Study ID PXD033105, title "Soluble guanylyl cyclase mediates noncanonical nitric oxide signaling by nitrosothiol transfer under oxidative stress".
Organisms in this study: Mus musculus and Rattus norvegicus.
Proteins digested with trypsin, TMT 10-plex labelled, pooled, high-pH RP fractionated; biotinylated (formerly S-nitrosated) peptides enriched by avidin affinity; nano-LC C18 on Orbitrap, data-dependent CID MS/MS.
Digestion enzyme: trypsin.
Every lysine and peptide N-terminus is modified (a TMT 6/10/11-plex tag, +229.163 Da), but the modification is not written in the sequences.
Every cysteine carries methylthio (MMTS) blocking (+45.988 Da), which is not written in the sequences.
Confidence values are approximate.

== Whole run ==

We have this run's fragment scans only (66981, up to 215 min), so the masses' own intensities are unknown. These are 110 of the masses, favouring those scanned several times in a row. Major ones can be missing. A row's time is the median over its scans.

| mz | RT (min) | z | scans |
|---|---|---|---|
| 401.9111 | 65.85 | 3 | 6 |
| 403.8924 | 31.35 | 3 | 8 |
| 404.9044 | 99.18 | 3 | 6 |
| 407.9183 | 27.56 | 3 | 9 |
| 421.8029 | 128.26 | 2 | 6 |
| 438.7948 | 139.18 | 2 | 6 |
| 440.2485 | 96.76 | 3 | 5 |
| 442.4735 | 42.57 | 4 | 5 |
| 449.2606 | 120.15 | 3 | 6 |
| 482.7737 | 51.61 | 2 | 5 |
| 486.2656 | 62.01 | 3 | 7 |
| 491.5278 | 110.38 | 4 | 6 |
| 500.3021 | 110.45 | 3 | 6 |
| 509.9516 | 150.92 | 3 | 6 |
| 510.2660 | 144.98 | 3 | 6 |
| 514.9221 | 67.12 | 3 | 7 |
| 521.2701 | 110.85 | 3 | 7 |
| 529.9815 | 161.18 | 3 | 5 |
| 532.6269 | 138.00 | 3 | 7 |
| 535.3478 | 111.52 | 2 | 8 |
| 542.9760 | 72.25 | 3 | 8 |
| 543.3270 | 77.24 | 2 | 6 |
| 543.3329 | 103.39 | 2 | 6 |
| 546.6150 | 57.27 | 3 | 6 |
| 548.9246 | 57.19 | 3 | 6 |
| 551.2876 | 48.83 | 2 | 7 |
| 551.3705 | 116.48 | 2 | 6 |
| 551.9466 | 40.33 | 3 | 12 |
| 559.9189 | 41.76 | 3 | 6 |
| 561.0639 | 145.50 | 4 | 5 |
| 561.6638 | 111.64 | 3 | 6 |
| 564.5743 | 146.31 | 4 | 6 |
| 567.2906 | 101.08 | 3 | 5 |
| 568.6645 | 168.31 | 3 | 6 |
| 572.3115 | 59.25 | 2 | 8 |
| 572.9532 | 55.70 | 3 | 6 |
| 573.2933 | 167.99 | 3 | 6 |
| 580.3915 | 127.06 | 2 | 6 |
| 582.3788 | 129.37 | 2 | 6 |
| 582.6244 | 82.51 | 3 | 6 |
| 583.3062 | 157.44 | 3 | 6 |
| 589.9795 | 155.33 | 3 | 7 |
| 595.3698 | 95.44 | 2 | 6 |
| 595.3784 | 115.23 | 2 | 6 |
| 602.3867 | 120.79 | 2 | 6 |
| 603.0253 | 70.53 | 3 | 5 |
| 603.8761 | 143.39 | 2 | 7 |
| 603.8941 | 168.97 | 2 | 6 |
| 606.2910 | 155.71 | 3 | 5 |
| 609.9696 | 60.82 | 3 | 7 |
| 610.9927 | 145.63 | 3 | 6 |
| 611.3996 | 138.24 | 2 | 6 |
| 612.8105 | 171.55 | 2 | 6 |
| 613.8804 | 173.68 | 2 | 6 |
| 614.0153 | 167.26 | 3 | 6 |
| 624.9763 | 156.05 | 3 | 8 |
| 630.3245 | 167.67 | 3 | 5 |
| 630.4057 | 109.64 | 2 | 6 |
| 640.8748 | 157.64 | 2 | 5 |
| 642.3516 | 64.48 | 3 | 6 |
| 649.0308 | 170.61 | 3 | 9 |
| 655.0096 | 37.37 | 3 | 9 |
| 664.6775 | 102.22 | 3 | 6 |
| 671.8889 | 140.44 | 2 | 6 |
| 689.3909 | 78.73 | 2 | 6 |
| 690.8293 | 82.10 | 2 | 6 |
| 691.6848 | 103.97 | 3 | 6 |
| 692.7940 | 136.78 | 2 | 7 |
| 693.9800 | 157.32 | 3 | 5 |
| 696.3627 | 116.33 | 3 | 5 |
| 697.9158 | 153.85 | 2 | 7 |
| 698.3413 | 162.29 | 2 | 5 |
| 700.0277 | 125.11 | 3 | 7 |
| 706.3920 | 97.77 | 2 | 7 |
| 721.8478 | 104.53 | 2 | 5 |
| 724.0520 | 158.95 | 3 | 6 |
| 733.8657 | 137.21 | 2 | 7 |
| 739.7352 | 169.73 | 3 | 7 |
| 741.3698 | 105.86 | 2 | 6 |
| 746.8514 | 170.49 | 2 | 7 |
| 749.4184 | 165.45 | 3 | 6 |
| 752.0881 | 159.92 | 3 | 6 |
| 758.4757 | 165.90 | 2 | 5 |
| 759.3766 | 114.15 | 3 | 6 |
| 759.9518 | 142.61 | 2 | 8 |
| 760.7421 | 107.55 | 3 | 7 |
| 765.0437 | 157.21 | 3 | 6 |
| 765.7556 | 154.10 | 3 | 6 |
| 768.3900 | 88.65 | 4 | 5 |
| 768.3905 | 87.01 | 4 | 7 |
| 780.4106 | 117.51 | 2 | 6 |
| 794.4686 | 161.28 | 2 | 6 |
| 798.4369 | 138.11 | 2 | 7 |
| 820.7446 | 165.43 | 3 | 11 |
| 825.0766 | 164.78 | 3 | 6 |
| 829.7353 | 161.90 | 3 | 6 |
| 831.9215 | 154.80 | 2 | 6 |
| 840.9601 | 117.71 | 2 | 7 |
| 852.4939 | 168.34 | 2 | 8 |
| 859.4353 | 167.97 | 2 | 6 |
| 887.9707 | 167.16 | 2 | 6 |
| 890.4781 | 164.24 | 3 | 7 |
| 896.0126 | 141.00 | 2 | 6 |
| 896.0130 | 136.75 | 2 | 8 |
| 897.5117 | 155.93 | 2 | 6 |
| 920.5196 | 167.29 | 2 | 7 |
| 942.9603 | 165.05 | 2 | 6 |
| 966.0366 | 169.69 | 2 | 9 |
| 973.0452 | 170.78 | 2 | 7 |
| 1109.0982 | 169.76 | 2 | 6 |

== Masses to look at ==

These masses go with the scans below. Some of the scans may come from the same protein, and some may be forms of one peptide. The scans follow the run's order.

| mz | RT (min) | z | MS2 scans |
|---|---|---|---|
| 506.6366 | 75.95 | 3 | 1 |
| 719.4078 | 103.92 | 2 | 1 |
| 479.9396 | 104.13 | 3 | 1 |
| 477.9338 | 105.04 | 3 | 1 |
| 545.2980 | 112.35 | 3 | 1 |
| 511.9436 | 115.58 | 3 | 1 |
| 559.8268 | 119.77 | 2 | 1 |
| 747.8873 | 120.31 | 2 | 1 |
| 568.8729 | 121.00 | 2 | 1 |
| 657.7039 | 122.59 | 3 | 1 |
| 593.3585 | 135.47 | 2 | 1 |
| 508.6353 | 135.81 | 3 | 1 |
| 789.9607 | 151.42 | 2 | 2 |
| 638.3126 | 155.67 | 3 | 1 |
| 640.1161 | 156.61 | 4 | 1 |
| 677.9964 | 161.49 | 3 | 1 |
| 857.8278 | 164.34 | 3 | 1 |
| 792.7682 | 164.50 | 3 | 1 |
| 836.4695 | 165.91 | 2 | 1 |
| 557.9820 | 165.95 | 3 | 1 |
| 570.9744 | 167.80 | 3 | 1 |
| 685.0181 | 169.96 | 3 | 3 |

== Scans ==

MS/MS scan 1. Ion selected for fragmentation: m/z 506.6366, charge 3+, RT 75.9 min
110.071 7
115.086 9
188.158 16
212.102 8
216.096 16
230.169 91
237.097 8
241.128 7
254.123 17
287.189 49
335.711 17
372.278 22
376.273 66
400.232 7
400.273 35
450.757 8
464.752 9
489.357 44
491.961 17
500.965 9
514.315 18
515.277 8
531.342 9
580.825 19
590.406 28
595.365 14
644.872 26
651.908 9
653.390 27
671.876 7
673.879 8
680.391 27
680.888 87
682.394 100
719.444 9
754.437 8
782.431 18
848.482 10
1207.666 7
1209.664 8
Interpreted peaks:
y(1): 376.27
y(2): 489.36
y(3): 590.41
y(4): 719.44
y(5): 848.48
b(1): 287.19
b(2): 400.27
b(3): 514.32
b(4)^2+: 335.71
b(5)^2+: 400.23
b(6)^2+: 464.75
b(7)^2+: 515.28
b(4)-NH3: 653.39
b(5)-NH3: 782.43
a(2): 372.28
precursor-NH3^3+: 500.97
cleaved tag: 230.17
Putative peptide: GINREETLK [almost certain]

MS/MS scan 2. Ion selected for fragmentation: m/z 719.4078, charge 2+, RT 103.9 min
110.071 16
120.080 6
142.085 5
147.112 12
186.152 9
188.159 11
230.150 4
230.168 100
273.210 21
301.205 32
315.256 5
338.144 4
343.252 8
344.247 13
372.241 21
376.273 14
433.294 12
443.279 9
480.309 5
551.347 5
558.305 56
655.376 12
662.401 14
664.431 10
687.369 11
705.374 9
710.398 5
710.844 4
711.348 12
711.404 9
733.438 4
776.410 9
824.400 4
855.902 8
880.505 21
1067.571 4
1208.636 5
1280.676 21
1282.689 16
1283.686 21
Interpreted peaks:
y(1): 376.27
y(2): 433.29
y(4): 662.40
y(5): 733.44
y(6): 880.51
b(1): 301.21
b(2): 372.24
b(3): 443.28
b(4): 558.31
b(5): 705.37
b(6): 776.41
b(5)-H2O: 687.37
a(1): 273.21
a(2): 344.25
precursor-H2O^2+: 710.40
Imm-F: 120.08
cleaved tag: 230.17
Putative peptide: AAADFATQGK [almost certain]

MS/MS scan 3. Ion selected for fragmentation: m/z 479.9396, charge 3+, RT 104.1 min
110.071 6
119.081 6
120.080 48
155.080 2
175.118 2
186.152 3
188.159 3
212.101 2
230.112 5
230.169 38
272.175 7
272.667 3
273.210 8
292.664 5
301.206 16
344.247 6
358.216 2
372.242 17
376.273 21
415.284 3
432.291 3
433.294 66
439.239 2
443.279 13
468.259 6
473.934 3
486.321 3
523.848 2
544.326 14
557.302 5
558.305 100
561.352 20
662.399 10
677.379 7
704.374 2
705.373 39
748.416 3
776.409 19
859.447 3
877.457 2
Same neutral mass as scan 2, at another charge and at about the same time. Shared peaks include that scan's b(2), b(3), b(4), b(5), b(6), y(1), y(2) and y(4).
Interpreted peaks:
y(1): 376.27
y(2): 433.29
y(3): 561.35
y(4): 662.40
b(1): 301.21
b(2): 372.24
b(3): 443.28
b(4): 558.31
b(5): 705.37
b(6): 776.41
b(7): 877.46
y(3)-NH3: 544.33
y(3)-NH3^2+: 272.67
y(5)-H2O^2+: 358.22
b(7)-H2O: 859.45
a(1): 273.21
a(2): 344.25
a(3): 415.28
a(5): 677.38
a(6): 748.42
precursor-H2O^3+: 473.93
int(TQ-H2O): 212.10
int(TQ): 230.11
Imm-F: 120.08
cleaved tag: 230.17
Putative peptide: AAADFATQGK [almost certain]

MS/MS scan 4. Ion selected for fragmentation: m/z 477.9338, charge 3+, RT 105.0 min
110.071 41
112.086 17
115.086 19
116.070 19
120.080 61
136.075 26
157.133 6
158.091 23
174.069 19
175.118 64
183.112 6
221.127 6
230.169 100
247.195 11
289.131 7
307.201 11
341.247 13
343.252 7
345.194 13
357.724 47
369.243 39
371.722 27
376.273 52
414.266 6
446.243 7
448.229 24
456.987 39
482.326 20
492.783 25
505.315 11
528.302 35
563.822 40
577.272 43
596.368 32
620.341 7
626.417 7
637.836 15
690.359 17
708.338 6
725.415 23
Interpreted peaks:
y(1): 175.12
y(4): 448.23
y(5): 577.27
y(6): 690.36
b(3)^2+: 307.20
b(4)^2+: 371.72
b(6)^2+: 492.78
b(7)^2+: 528.30
b(8)^2+: 563.82
y(1)-NH3: 158.09
y(2)-NH3: 289.13
b(2)-NH3: 482.33
b(3)-NH3: 596.37
b(4)-NH3: 725.42
b(9)-H2O^2+: 620.34
Imm-R-NH3: 112.09
cleaved tag: 230.17
Putative peptide: RLNEIEAAMR [almost certain]

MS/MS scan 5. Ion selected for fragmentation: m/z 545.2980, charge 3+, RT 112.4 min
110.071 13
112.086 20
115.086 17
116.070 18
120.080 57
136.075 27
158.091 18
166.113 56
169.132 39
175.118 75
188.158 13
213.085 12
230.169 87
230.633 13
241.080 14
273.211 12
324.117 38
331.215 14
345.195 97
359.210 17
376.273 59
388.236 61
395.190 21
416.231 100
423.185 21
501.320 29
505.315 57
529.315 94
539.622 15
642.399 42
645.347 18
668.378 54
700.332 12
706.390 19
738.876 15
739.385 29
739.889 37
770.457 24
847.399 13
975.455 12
Interpreted peaks:
y(1): 175.12
y(2): 331.22
y(2)^2+: 166.11
y(3)^2+: 230.63
y(10)^2+: 645.35
b(1): 345.20
b(2): 416.23
b(3): 529.32
b(4): 642.40
b(5): 770.46
y(1)-NH3: 158.09
y(5)-NH3: 700.33
y(6)-NH3: 847.40
y(7)-NH3: 975.46
a(2): 388.24
a(3): 501.32
precursor-NH3^3+: 539.62
Imm-R-NH3: 112.09
Imm-F: 120.08
cleaved tag: 230.17
Putative peptide: DALIQFQEERR [almost certain]

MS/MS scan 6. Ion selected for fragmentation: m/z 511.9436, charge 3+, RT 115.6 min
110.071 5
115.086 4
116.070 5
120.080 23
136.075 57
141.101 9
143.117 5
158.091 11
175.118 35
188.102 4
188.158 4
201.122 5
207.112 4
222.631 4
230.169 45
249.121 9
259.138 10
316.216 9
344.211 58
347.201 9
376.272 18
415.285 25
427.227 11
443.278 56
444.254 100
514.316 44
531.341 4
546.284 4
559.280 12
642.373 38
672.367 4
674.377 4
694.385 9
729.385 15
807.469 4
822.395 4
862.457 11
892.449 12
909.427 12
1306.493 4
Interpreted peaks:
y(1): 175.12
y(3): 347.20
y(4): 444.25
y(4)^2+: 222.63
y(5): 559.28
y(6): 672.37
y(7): 729.39
y(8): 892.45
b(1): 344.21
b(2): 443.28
b(3): 514.32
b(4): 642.37
b(6): 862.46
y(1)-NH3: 158.09
y(2)-NH3: 259.14
y(4)-NH3: 427.23
a(1): 316.22
a(2): 415.29
Imm-Y: 136.08
cleaved tag: 230.17
Putative peptide: NVAQYGLDPATR [almost certain]

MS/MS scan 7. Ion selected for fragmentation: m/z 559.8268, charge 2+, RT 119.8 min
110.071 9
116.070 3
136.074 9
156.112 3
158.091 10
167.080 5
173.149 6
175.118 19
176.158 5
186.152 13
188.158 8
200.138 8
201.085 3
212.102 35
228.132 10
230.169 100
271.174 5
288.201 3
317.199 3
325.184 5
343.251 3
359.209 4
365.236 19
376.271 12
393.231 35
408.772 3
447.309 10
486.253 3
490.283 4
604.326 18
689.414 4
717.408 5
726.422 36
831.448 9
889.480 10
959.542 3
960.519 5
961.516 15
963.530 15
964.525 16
Interpreted peaks:
y(1): 175.12
y(2): 288.20
y(6): 726.42
b(1): 393.23
b(2): 490.28
b(3): 604.33
b(4): 717.41
b(5): 831.45
y(1)-NH3: 158.09
y(2)-NH3: 271.17
a(1): 365.24
a(4): 689.41
int(PNL): 325.18
Imm-Y: 136.07
cleaved tag: 230.17
Putative peptide: YPNLNLR [almost certain]

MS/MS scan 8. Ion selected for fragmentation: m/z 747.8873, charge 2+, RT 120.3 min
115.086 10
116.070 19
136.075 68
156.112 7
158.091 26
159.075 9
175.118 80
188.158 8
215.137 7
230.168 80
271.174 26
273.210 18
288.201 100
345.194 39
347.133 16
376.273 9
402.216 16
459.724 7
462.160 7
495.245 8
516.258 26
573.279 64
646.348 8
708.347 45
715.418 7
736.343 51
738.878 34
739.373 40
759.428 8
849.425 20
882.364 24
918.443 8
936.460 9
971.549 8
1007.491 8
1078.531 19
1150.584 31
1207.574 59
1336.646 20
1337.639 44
Interpreted peaks:
y(1): 175.12
y(2): 288.20
y(6): 646.35
y(7): 759.43
y(11): 1150.58
b(1): 345.19
b(2): 402.22
b(3): 516.26
b(4): 573.28
b(5): 736.34
b(6): 849.43
b(7): 936.46
b(8): 1007.49
b(9): 1078.53
b(10): 1207.57
y(1)-NH3: 158.09
y(2)-NH3: 271.17
b(7)-H2O: 918.44
a(5): 708.35
precursor-H2O^2+: 738.88
precursor-NH3^2+: 739.37
int(SA): 159.08
Imm-Y: 136.08
cleaved tag: 230.17
Putative peptide: DGNGYISAAELR [almost certain]

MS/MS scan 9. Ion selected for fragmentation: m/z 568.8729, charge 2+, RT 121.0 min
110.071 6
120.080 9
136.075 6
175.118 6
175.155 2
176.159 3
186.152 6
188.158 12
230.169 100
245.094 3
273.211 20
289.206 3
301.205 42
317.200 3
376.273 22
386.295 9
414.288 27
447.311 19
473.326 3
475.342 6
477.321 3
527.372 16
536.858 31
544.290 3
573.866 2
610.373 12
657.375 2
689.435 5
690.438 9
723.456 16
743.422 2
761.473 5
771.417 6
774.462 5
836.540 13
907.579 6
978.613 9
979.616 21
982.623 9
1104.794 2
Interpreted peaks: nothing assigned
Putative peptide: not identified

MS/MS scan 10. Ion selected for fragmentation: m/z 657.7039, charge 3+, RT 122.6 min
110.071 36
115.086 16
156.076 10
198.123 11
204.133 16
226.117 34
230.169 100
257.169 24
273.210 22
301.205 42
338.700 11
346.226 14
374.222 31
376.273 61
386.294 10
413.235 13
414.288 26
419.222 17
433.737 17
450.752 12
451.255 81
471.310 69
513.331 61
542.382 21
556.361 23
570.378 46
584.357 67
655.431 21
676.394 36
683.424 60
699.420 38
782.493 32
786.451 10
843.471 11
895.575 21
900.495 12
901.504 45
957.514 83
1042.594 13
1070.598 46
Interpreted peaks:
y(1): 376.27
y(2): 513.33
y(2)^2+: 257.17
y(3): 676.39
y(3)^2+: 338.70
y(5): 901.50
y(5)^2+: 451.26
b(1): 301.21
b(2): 414.29
b(3): 471.31
b(4): 570.38
b(5): 699.42
b(6): 786.45
b(7): 843.47
b(8): 900.50
b(9): 957.51
b(10): 1070.60
a(1): 273.21
a(2): 386.29
a(4): 542.38
int(PQ-CO): 198.12
int(PQ): 226.12
Imm-H: 110.07
cleaved tag: 230.17
Putative peptide: ALGVESGGGLPQYHK [almost certain]

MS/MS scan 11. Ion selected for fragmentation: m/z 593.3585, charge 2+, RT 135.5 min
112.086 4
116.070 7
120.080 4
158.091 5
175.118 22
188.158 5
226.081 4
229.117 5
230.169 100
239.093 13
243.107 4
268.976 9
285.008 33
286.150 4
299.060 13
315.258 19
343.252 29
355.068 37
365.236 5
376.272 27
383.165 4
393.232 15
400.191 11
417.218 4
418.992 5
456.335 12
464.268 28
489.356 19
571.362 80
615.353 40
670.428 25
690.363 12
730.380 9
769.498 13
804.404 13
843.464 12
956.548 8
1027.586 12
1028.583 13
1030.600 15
Interpreted peaks:
y(1): 175.12
y(3): 417.22
y(5): 615.35
y(6): 730.38
y(7): 843.46
b(1): 343.25
b(2): 456.34
b(3): 571.36
b(4): 670.43
b(5): 769.50
y(1)-NH3: 158.09
y(2)-NH3: 286.15
y(3)-NH3: 400.19
a(1): 315.26
int(LD): 229.12
int(NQ): 243.11
Imm-R-NH3: 112.09
cleaved tag: 230.17
Putative peptide: LLDVVNQR [almost certain]

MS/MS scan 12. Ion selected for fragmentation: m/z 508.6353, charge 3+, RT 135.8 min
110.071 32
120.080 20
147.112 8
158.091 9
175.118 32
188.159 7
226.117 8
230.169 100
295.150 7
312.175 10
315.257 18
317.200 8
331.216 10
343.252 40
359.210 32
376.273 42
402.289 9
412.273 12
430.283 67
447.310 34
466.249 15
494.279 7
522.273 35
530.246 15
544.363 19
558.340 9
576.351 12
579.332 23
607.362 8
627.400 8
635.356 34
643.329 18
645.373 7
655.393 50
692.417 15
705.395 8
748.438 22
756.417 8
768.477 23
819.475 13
Interpreted peaks:
y(1): 175.12
y(2): 312.18
y(4): 530.25
y(5): 643.33
y(6): 756.42
b(1): 343.25
b(2): 430.28
b(4): 655.39
b(5): 768.48
y(1)-NH3: 158.09
y(2)-NH3: 295.15
y(4)-CH4SO: 466.25
y(5)-CH4SO: 579.33
y(6)-CH4SO: 692.42
b(2)-H2O: 412.27
a(1): 315.26
a(2): 402.29
a(4): 627.40
int(PQ): 226.12
Imm-H: 110.07
cleaved tag: 230.17
Putative peptide: ISPQLLLAM(ox)HR [almost certain]

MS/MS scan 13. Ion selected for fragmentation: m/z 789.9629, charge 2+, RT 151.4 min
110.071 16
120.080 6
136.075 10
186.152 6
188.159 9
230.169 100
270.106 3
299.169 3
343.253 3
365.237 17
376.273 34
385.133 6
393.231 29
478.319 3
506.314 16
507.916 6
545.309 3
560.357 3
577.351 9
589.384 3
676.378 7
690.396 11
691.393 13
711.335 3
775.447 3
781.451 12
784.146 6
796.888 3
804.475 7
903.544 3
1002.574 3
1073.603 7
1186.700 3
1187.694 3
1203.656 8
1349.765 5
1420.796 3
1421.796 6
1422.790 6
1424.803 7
Interpreted peaks:
y(1): 376.27
y(4): 676.38
y(5): 775.45
y(7): 1002.57
y(8): 1073.60
y(9): 1186.70
b(1): 393.23
b(2): 506.31
b(3): 577.35
b(4): 691.39
b(5): 804.48
b(6): 903.54
b(9): 1203.66
y(3)-NH3: 545.31
a(1): 365.24
a(2): 478.32
precursor-NH3^2+: 781.45
int(IAN): 299.17
Imm-Y: 136.08
cleaved tag: 230.17
y(9) isotope: 1187.69
Putative peptide: YIANLVNADK [almost certain]

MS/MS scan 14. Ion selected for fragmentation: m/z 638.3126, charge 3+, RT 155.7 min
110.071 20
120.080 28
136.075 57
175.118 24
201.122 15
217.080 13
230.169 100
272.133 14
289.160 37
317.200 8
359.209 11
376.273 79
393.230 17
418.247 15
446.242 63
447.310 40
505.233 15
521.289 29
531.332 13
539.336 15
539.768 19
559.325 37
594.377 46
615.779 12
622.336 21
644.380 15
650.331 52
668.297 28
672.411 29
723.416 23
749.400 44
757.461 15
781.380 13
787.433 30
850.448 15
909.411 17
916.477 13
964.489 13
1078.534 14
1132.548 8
Interpreted peaks:
y(1): 175.12
y(2): 289.16
y(4): 505.23
y(5): 668.30
y(6): 781.38
b(1): 317.20
b(2): 446.24
b(3): 559.33
b(4): 672.41
b(5): 787.43
b(6): 916.48
b(8): 1132.55
y(2)-NH3: 272.13
a(2): 418.25
a(3): 531.33
Imm-Y: 136.08
cleaved tag: 230.17
Putative peptide: SEILDETDLYTDNR [almost certain]
Another precursor seems to contribute: YQEVTNNLEFAK, 3+, precursor 638.68. Ions: y(1) 376.27, y(2) 447.31, b(2) 521.29, y(3) 594.38, b(3) 650.33, y(4) 723.42, b(4) 749.40, b(5) 850.45, b(6) 964.49, b(7) 1078.53

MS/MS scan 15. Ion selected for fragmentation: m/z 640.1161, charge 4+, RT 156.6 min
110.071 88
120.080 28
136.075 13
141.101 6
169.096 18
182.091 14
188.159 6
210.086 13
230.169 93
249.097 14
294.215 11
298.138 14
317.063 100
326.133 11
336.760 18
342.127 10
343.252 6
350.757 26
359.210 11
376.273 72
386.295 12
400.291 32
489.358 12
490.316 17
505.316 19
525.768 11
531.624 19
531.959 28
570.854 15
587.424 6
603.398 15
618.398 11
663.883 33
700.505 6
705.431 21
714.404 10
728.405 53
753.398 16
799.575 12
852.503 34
Interpreted peaks:
y(1): 376.27
y(2): 505.32
y(3): 618.40
y(4): 705.43
y(5): 852.50
b(1): 587.42
b(1)^2+: 294.22
b(2): 700.51
b(2)^2+: 350.76
b(3): 799.58
b(3)^2+: 400.29
b(6)^2+: 570.85
b(8)^2+: 663.88
b(9)^2+: 728.41
b(10)^3+: 531.62
int(PED): 342.13
Imm-H: 110.07
Imm-F: 120.08
cleaved tag: 230.17
b(10)^3+ isotope: 531.96
Putative peptide: KLVPEDADEHLFSLEK [almost certain]

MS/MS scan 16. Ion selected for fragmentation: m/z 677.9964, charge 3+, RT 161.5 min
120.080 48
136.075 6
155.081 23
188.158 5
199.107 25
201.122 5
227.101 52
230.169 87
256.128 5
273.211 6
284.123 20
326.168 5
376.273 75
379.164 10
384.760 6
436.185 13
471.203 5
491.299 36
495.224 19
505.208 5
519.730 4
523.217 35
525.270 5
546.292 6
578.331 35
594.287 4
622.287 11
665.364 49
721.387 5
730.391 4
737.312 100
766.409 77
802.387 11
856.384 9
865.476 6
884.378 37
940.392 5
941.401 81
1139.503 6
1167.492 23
Interpreted peaks:
y(1): 376.27
y(2): 491.30
y(3): 578.33
y(4): 665.36
y(5): 766.41
y(6): 865.48
y(8)^2+: 546.29
b(1): 379.16
b(2): 436.19
b(3): 523.22
b(4): 622.29
b(5): 737.31
b(6): 884.38
b(7): 941.40
b(9): 1167.49
b(3)-H2O: 505.21
a(3): 495.22
a(4): 594.29
a(6): 856.38
a(9): 1139.50
int(GP): 155.08
int(PE-CO): 199.11
int(VT): 201.12
int(PE): 227.10
int(GPE): 284.12
int(PEV): 326.17
Imm-F: 120.08
cleaved tag: 230.17
Putative peptide: CGSVDFGPEVTSSDK [almost certain]

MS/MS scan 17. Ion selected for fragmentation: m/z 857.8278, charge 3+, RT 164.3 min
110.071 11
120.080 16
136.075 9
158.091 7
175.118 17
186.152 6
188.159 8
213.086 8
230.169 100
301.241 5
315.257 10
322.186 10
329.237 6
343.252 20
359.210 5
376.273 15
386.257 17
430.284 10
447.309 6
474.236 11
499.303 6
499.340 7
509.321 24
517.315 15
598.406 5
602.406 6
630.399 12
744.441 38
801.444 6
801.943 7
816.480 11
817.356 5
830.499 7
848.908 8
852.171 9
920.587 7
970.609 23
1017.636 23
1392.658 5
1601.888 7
Interpreted peaks:
y(1): 175.12
y(6): 920.59
y(7): 1017.64
y(7)^2+: 509.32
y(13): 1601.89
y(13)^2+: 801.44
b(1): 343.25
b(2): 430.28
b(3): 517.32
b(4): 630.40
b(5): 744.44
b(7): 970.61
y(1)-NH3: 158.09
b(3)-H2O: 499.30
a(1): 315.26
a(4): 602.41
int(PD): 213.09
cleaved tag: 230.17
y(13)^2+ isotope: 801.94
Putative peptide: LSSLNIIPDSGVEPPPKPPR [highly likely]

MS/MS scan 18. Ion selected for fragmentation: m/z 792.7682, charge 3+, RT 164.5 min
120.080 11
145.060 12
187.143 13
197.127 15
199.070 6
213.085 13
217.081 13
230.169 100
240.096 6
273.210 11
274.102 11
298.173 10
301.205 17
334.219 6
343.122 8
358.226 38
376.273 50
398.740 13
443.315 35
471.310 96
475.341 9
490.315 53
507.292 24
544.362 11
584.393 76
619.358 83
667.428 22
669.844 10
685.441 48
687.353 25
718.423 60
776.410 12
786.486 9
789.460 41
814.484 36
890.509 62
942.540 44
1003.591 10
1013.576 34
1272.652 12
Interpreted peaks:
y(1): 376.27
y(2): 490.32
y(3): 619.36
y(4): 718.42
y(5): 789.46
y(6): 890.51
y(7): 1003.59
b(1): 301.21
b(2): 358.23
b(3): 471.31
b(4): 584.39
b(5): 685.44
b(6): 814.48
b(7): 942.54
b(8): 1013.58
b(11): 1272.65
b(5)-H2O: 667.43
a(1): 273.21
a(3): 443.32
a(6): 786.49
int(SG): 145.06
int(DT-H2O): 199.07
int(DT): 217.08
int(GDT): 274.10
cleaved tag: 230.17
Putative peptide: AGLLTEQASGDTLTAVENK [almost certain]

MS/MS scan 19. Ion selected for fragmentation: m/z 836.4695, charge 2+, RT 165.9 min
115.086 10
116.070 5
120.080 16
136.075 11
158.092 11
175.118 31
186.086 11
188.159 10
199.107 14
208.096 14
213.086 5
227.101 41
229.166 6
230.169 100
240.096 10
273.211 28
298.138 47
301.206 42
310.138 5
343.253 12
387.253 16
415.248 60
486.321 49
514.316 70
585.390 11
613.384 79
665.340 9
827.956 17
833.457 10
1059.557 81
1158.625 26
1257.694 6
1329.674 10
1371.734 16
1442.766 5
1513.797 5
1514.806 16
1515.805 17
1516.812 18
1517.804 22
Interpreted peaks:
y(1): 175.12
y(7): 833.46
y(9): 1059.56
y(10): 1158.63
y(11): 1257.69
y(12): 1371.73
b(1): 301.21
b(2): 415.25
b(3): 514.32
b(4): 613.38
y(1)-NH3: 158.09
a(1): 273.21
a(2): 387.25
a(3): 486.32
a(4): 585.39
precursor-NH3^2+: 827.96
int(PE-CO): 199.11
int(PE): 227.10
int(PEA): 298.14
Imm-F: 120.08
cleaved tag: 230.17
Putative peptide: ANVVPEALQQFAR [almost certain]

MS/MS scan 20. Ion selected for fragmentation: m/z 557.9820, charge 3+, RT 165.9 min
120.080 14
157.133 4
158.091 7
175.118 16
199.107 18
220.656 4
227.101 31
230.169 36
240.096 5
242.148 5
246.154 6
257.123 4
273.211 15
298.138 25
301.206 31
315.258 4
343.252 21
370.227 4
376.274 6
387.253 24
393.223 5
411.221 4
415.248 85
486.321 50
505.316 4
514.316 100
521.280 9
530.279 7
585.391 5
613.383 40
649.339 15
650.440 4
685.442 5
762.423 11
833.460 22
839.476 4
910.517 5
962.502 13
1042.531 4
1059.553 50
Same neutral mass as scan 19, at another charge and at about the same time. The peaks in common include that scan's b(1), b(2), b(3), b(4), y(1), y(7) and y(9).
Interpreted peaks:
y(1): 175.12
y(2): 246.15
y(3): 393.22
y(4): 521.28
y(5): 649.34
y(6): 762.42
y(7): 833.46
y(8): 962.50
y(9): 1059.55
y(9)^2+: 530.28
b(1): 301.21
b(2): 415.25
b(3): 514.32
b(4): 613.38
b(6): 839.48
b(7): 910.52
y(1)-NH3: 158.09
y(9)-NH3: 1042.53
a(1): 273.21
a(2): 387.25
a(3): 486.32
a(4): 585.39
int(PE-CO): 199.11
int(PE): 227.10
int(LQ): 242.15
int(QQ): 257.12
int(PEA): 298.14
int(PEAL): 411.22
Imm-F: 120.08
cleaved tag: 230.17
Putative peptide: ANVVPEALQQFAR [almost certain]

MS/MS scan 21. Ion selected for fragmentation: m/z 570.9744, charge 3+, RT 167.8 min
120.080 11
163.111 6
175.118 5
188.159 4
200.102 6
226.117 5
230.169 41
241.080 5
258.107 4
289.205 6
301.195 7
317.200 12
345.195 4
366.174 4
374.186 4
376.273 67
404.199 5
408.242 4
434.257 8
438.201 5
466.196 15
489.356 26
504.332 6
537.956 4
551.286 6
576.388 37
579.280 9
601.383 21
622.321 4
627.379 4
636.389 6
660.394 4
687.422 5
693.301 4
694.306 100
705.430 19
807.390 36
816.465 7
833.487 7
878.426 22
Interpreted peaks:
y(1): 376.27
y(2): 489.36
y(3): 576.39
y(4): 705.43
y(5): 833.49
b(1): 317.20
b(2): 466.20
b(3): 579.28
b(4): 694.31
b(5): 807.39
b(6): 878.43
y(4)-H2O: 687.42
y(5)-NH3: 816.47
y(5)-H2O^2+: 408.24
a(1): 289.21
a(2): 438.20
a(3): 551.29
int(AQ): 200.10
int(QE): 258.11
cleaved tag: 230.17
Putative peptide: SCLDLAQESLK [almost certain]

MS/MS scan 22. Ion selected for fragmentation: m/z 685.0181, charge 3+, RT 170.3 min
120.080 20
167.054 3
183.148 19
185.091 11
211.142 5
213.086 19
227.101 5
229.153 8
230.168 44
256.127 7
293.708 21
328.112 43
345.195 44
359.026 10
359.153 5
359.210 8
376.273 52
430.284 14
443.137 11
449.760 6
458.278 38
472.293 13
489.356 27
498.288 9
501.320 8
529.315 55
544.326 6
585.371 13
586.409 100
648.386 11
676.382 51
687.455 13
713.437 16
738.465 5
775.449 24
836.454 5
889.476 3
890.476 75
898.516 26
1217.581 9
Interpreted peaks:
y(1): 376.27
y(2): 489.36
y(3): 586.41
y(3)^2+: 293.71
y(4): 687.46
y(5): 836.45
b(1): 345.20
b(2): 458.28
b(3): 529.32
b(4): 676.38
b(5): 775.45
b(6): 890.48
b(9): 1217.58
a(2): 430.28
a(3): 501.32
a(4): 648.39
int(PL-CO): 183.15
int(DP-CO): 185.09
int(PL): 211.14
int(DP): 213.09
int(DPD): 328.11
int(DPDD): 443.14
Imm-F: 120.08
cleaved tag: 230.17
Putative peptide: DLAFVDPDDCTPLK [almost certain]

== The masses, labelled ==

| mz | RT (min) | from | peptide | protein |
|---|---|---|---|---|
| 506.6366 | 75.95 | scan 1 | GINREETLK | Mical1 |
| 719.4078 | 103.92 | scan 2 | AAADFATQGK | Mical1 |
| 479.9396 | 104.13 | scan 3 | AAADFATQGK | Mical1 |
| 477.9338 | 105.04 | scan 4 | RLNEIEAAMR | Mical1 |
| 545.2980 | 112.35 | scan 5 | DALIQFQEERR | Mical1 |
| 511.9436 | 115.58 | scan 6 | NVAQYGLDPATR | Mical1 |
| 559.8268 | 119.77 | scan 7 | YPNLNLR | Mical1 |
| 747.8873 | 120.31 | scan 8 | DGNGYISAAELR | Calm1 |
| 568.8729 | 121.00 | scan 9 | no label | - |
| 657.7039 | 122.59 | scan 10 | ALGVESGGGLPQYHK | Mical1 |
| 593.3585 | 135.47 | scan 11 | LLDVVNQR | Mical1 |
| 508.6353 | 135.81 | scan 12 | ISPQLLLAM(ox)HR | Cnnm2 |
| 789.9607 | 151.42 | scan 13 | YIANLVNADK | Vps33b |
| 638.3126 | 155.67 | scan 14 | SEILDETDLYTDNR | Cnnm2 (or a close relative) |
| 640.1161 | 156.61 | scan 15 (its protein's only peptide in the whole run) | KLVPEDADEHLFSLEK | Chac2 (rests on one peptide) |
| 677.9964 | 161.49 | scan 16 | CGSVDFGPEVTSSDK | Vps33b |
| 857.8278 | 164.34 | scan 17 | LSSLNIIPDSGVEPPPKPPR | Mical1 |
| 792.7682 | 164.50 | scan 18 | AGLLTEQASGDTLTAVENK | Vps33b |
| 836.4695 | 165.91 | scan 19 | ANVVPEALQQFAR | Mical1 |
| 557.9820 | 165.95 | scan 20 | ANVVPEALQQFAR | Mical1 |
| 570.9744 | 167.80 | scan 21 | SCLDLAQESLK | Mical1 |
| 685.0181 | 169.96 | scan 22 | DLAFVDPDDCTPLK | Cnnm2 (or a close relative) |

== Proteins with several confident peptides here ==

- Scans 1, 2, 3, 4, 5, 6, 7, 10, 11, 17, 19, 20 and 21: 11 peptides of [F-actin]-monooxygenase MICAL1 (Mical1, D3ZBP4, Rattus norvegicus). These scans cover residues 36-50, 323-345, 454-472, 800-830, 921-930, 1000-1008 and 1023-1041 of its 1047 residues.
- Scans 12, 14 and 22: 3 peptides of Metal transporter CNNM2 (Cnnm2, Q5U2P1, Rattus norvegicus). These scans cover residues 499-512, 579-592 and 620-630 of its 875 residues. 2 of the peptides could also come from a close relative.
- Scans 13, 16 and 18: 3 peptides of Vacuolar protein sorting-associated protein 33B (Vps33b, Q63616, Rattus norvegicus). These scans cover residues 94-103, 259-273 and 440-458 of its 617 residues.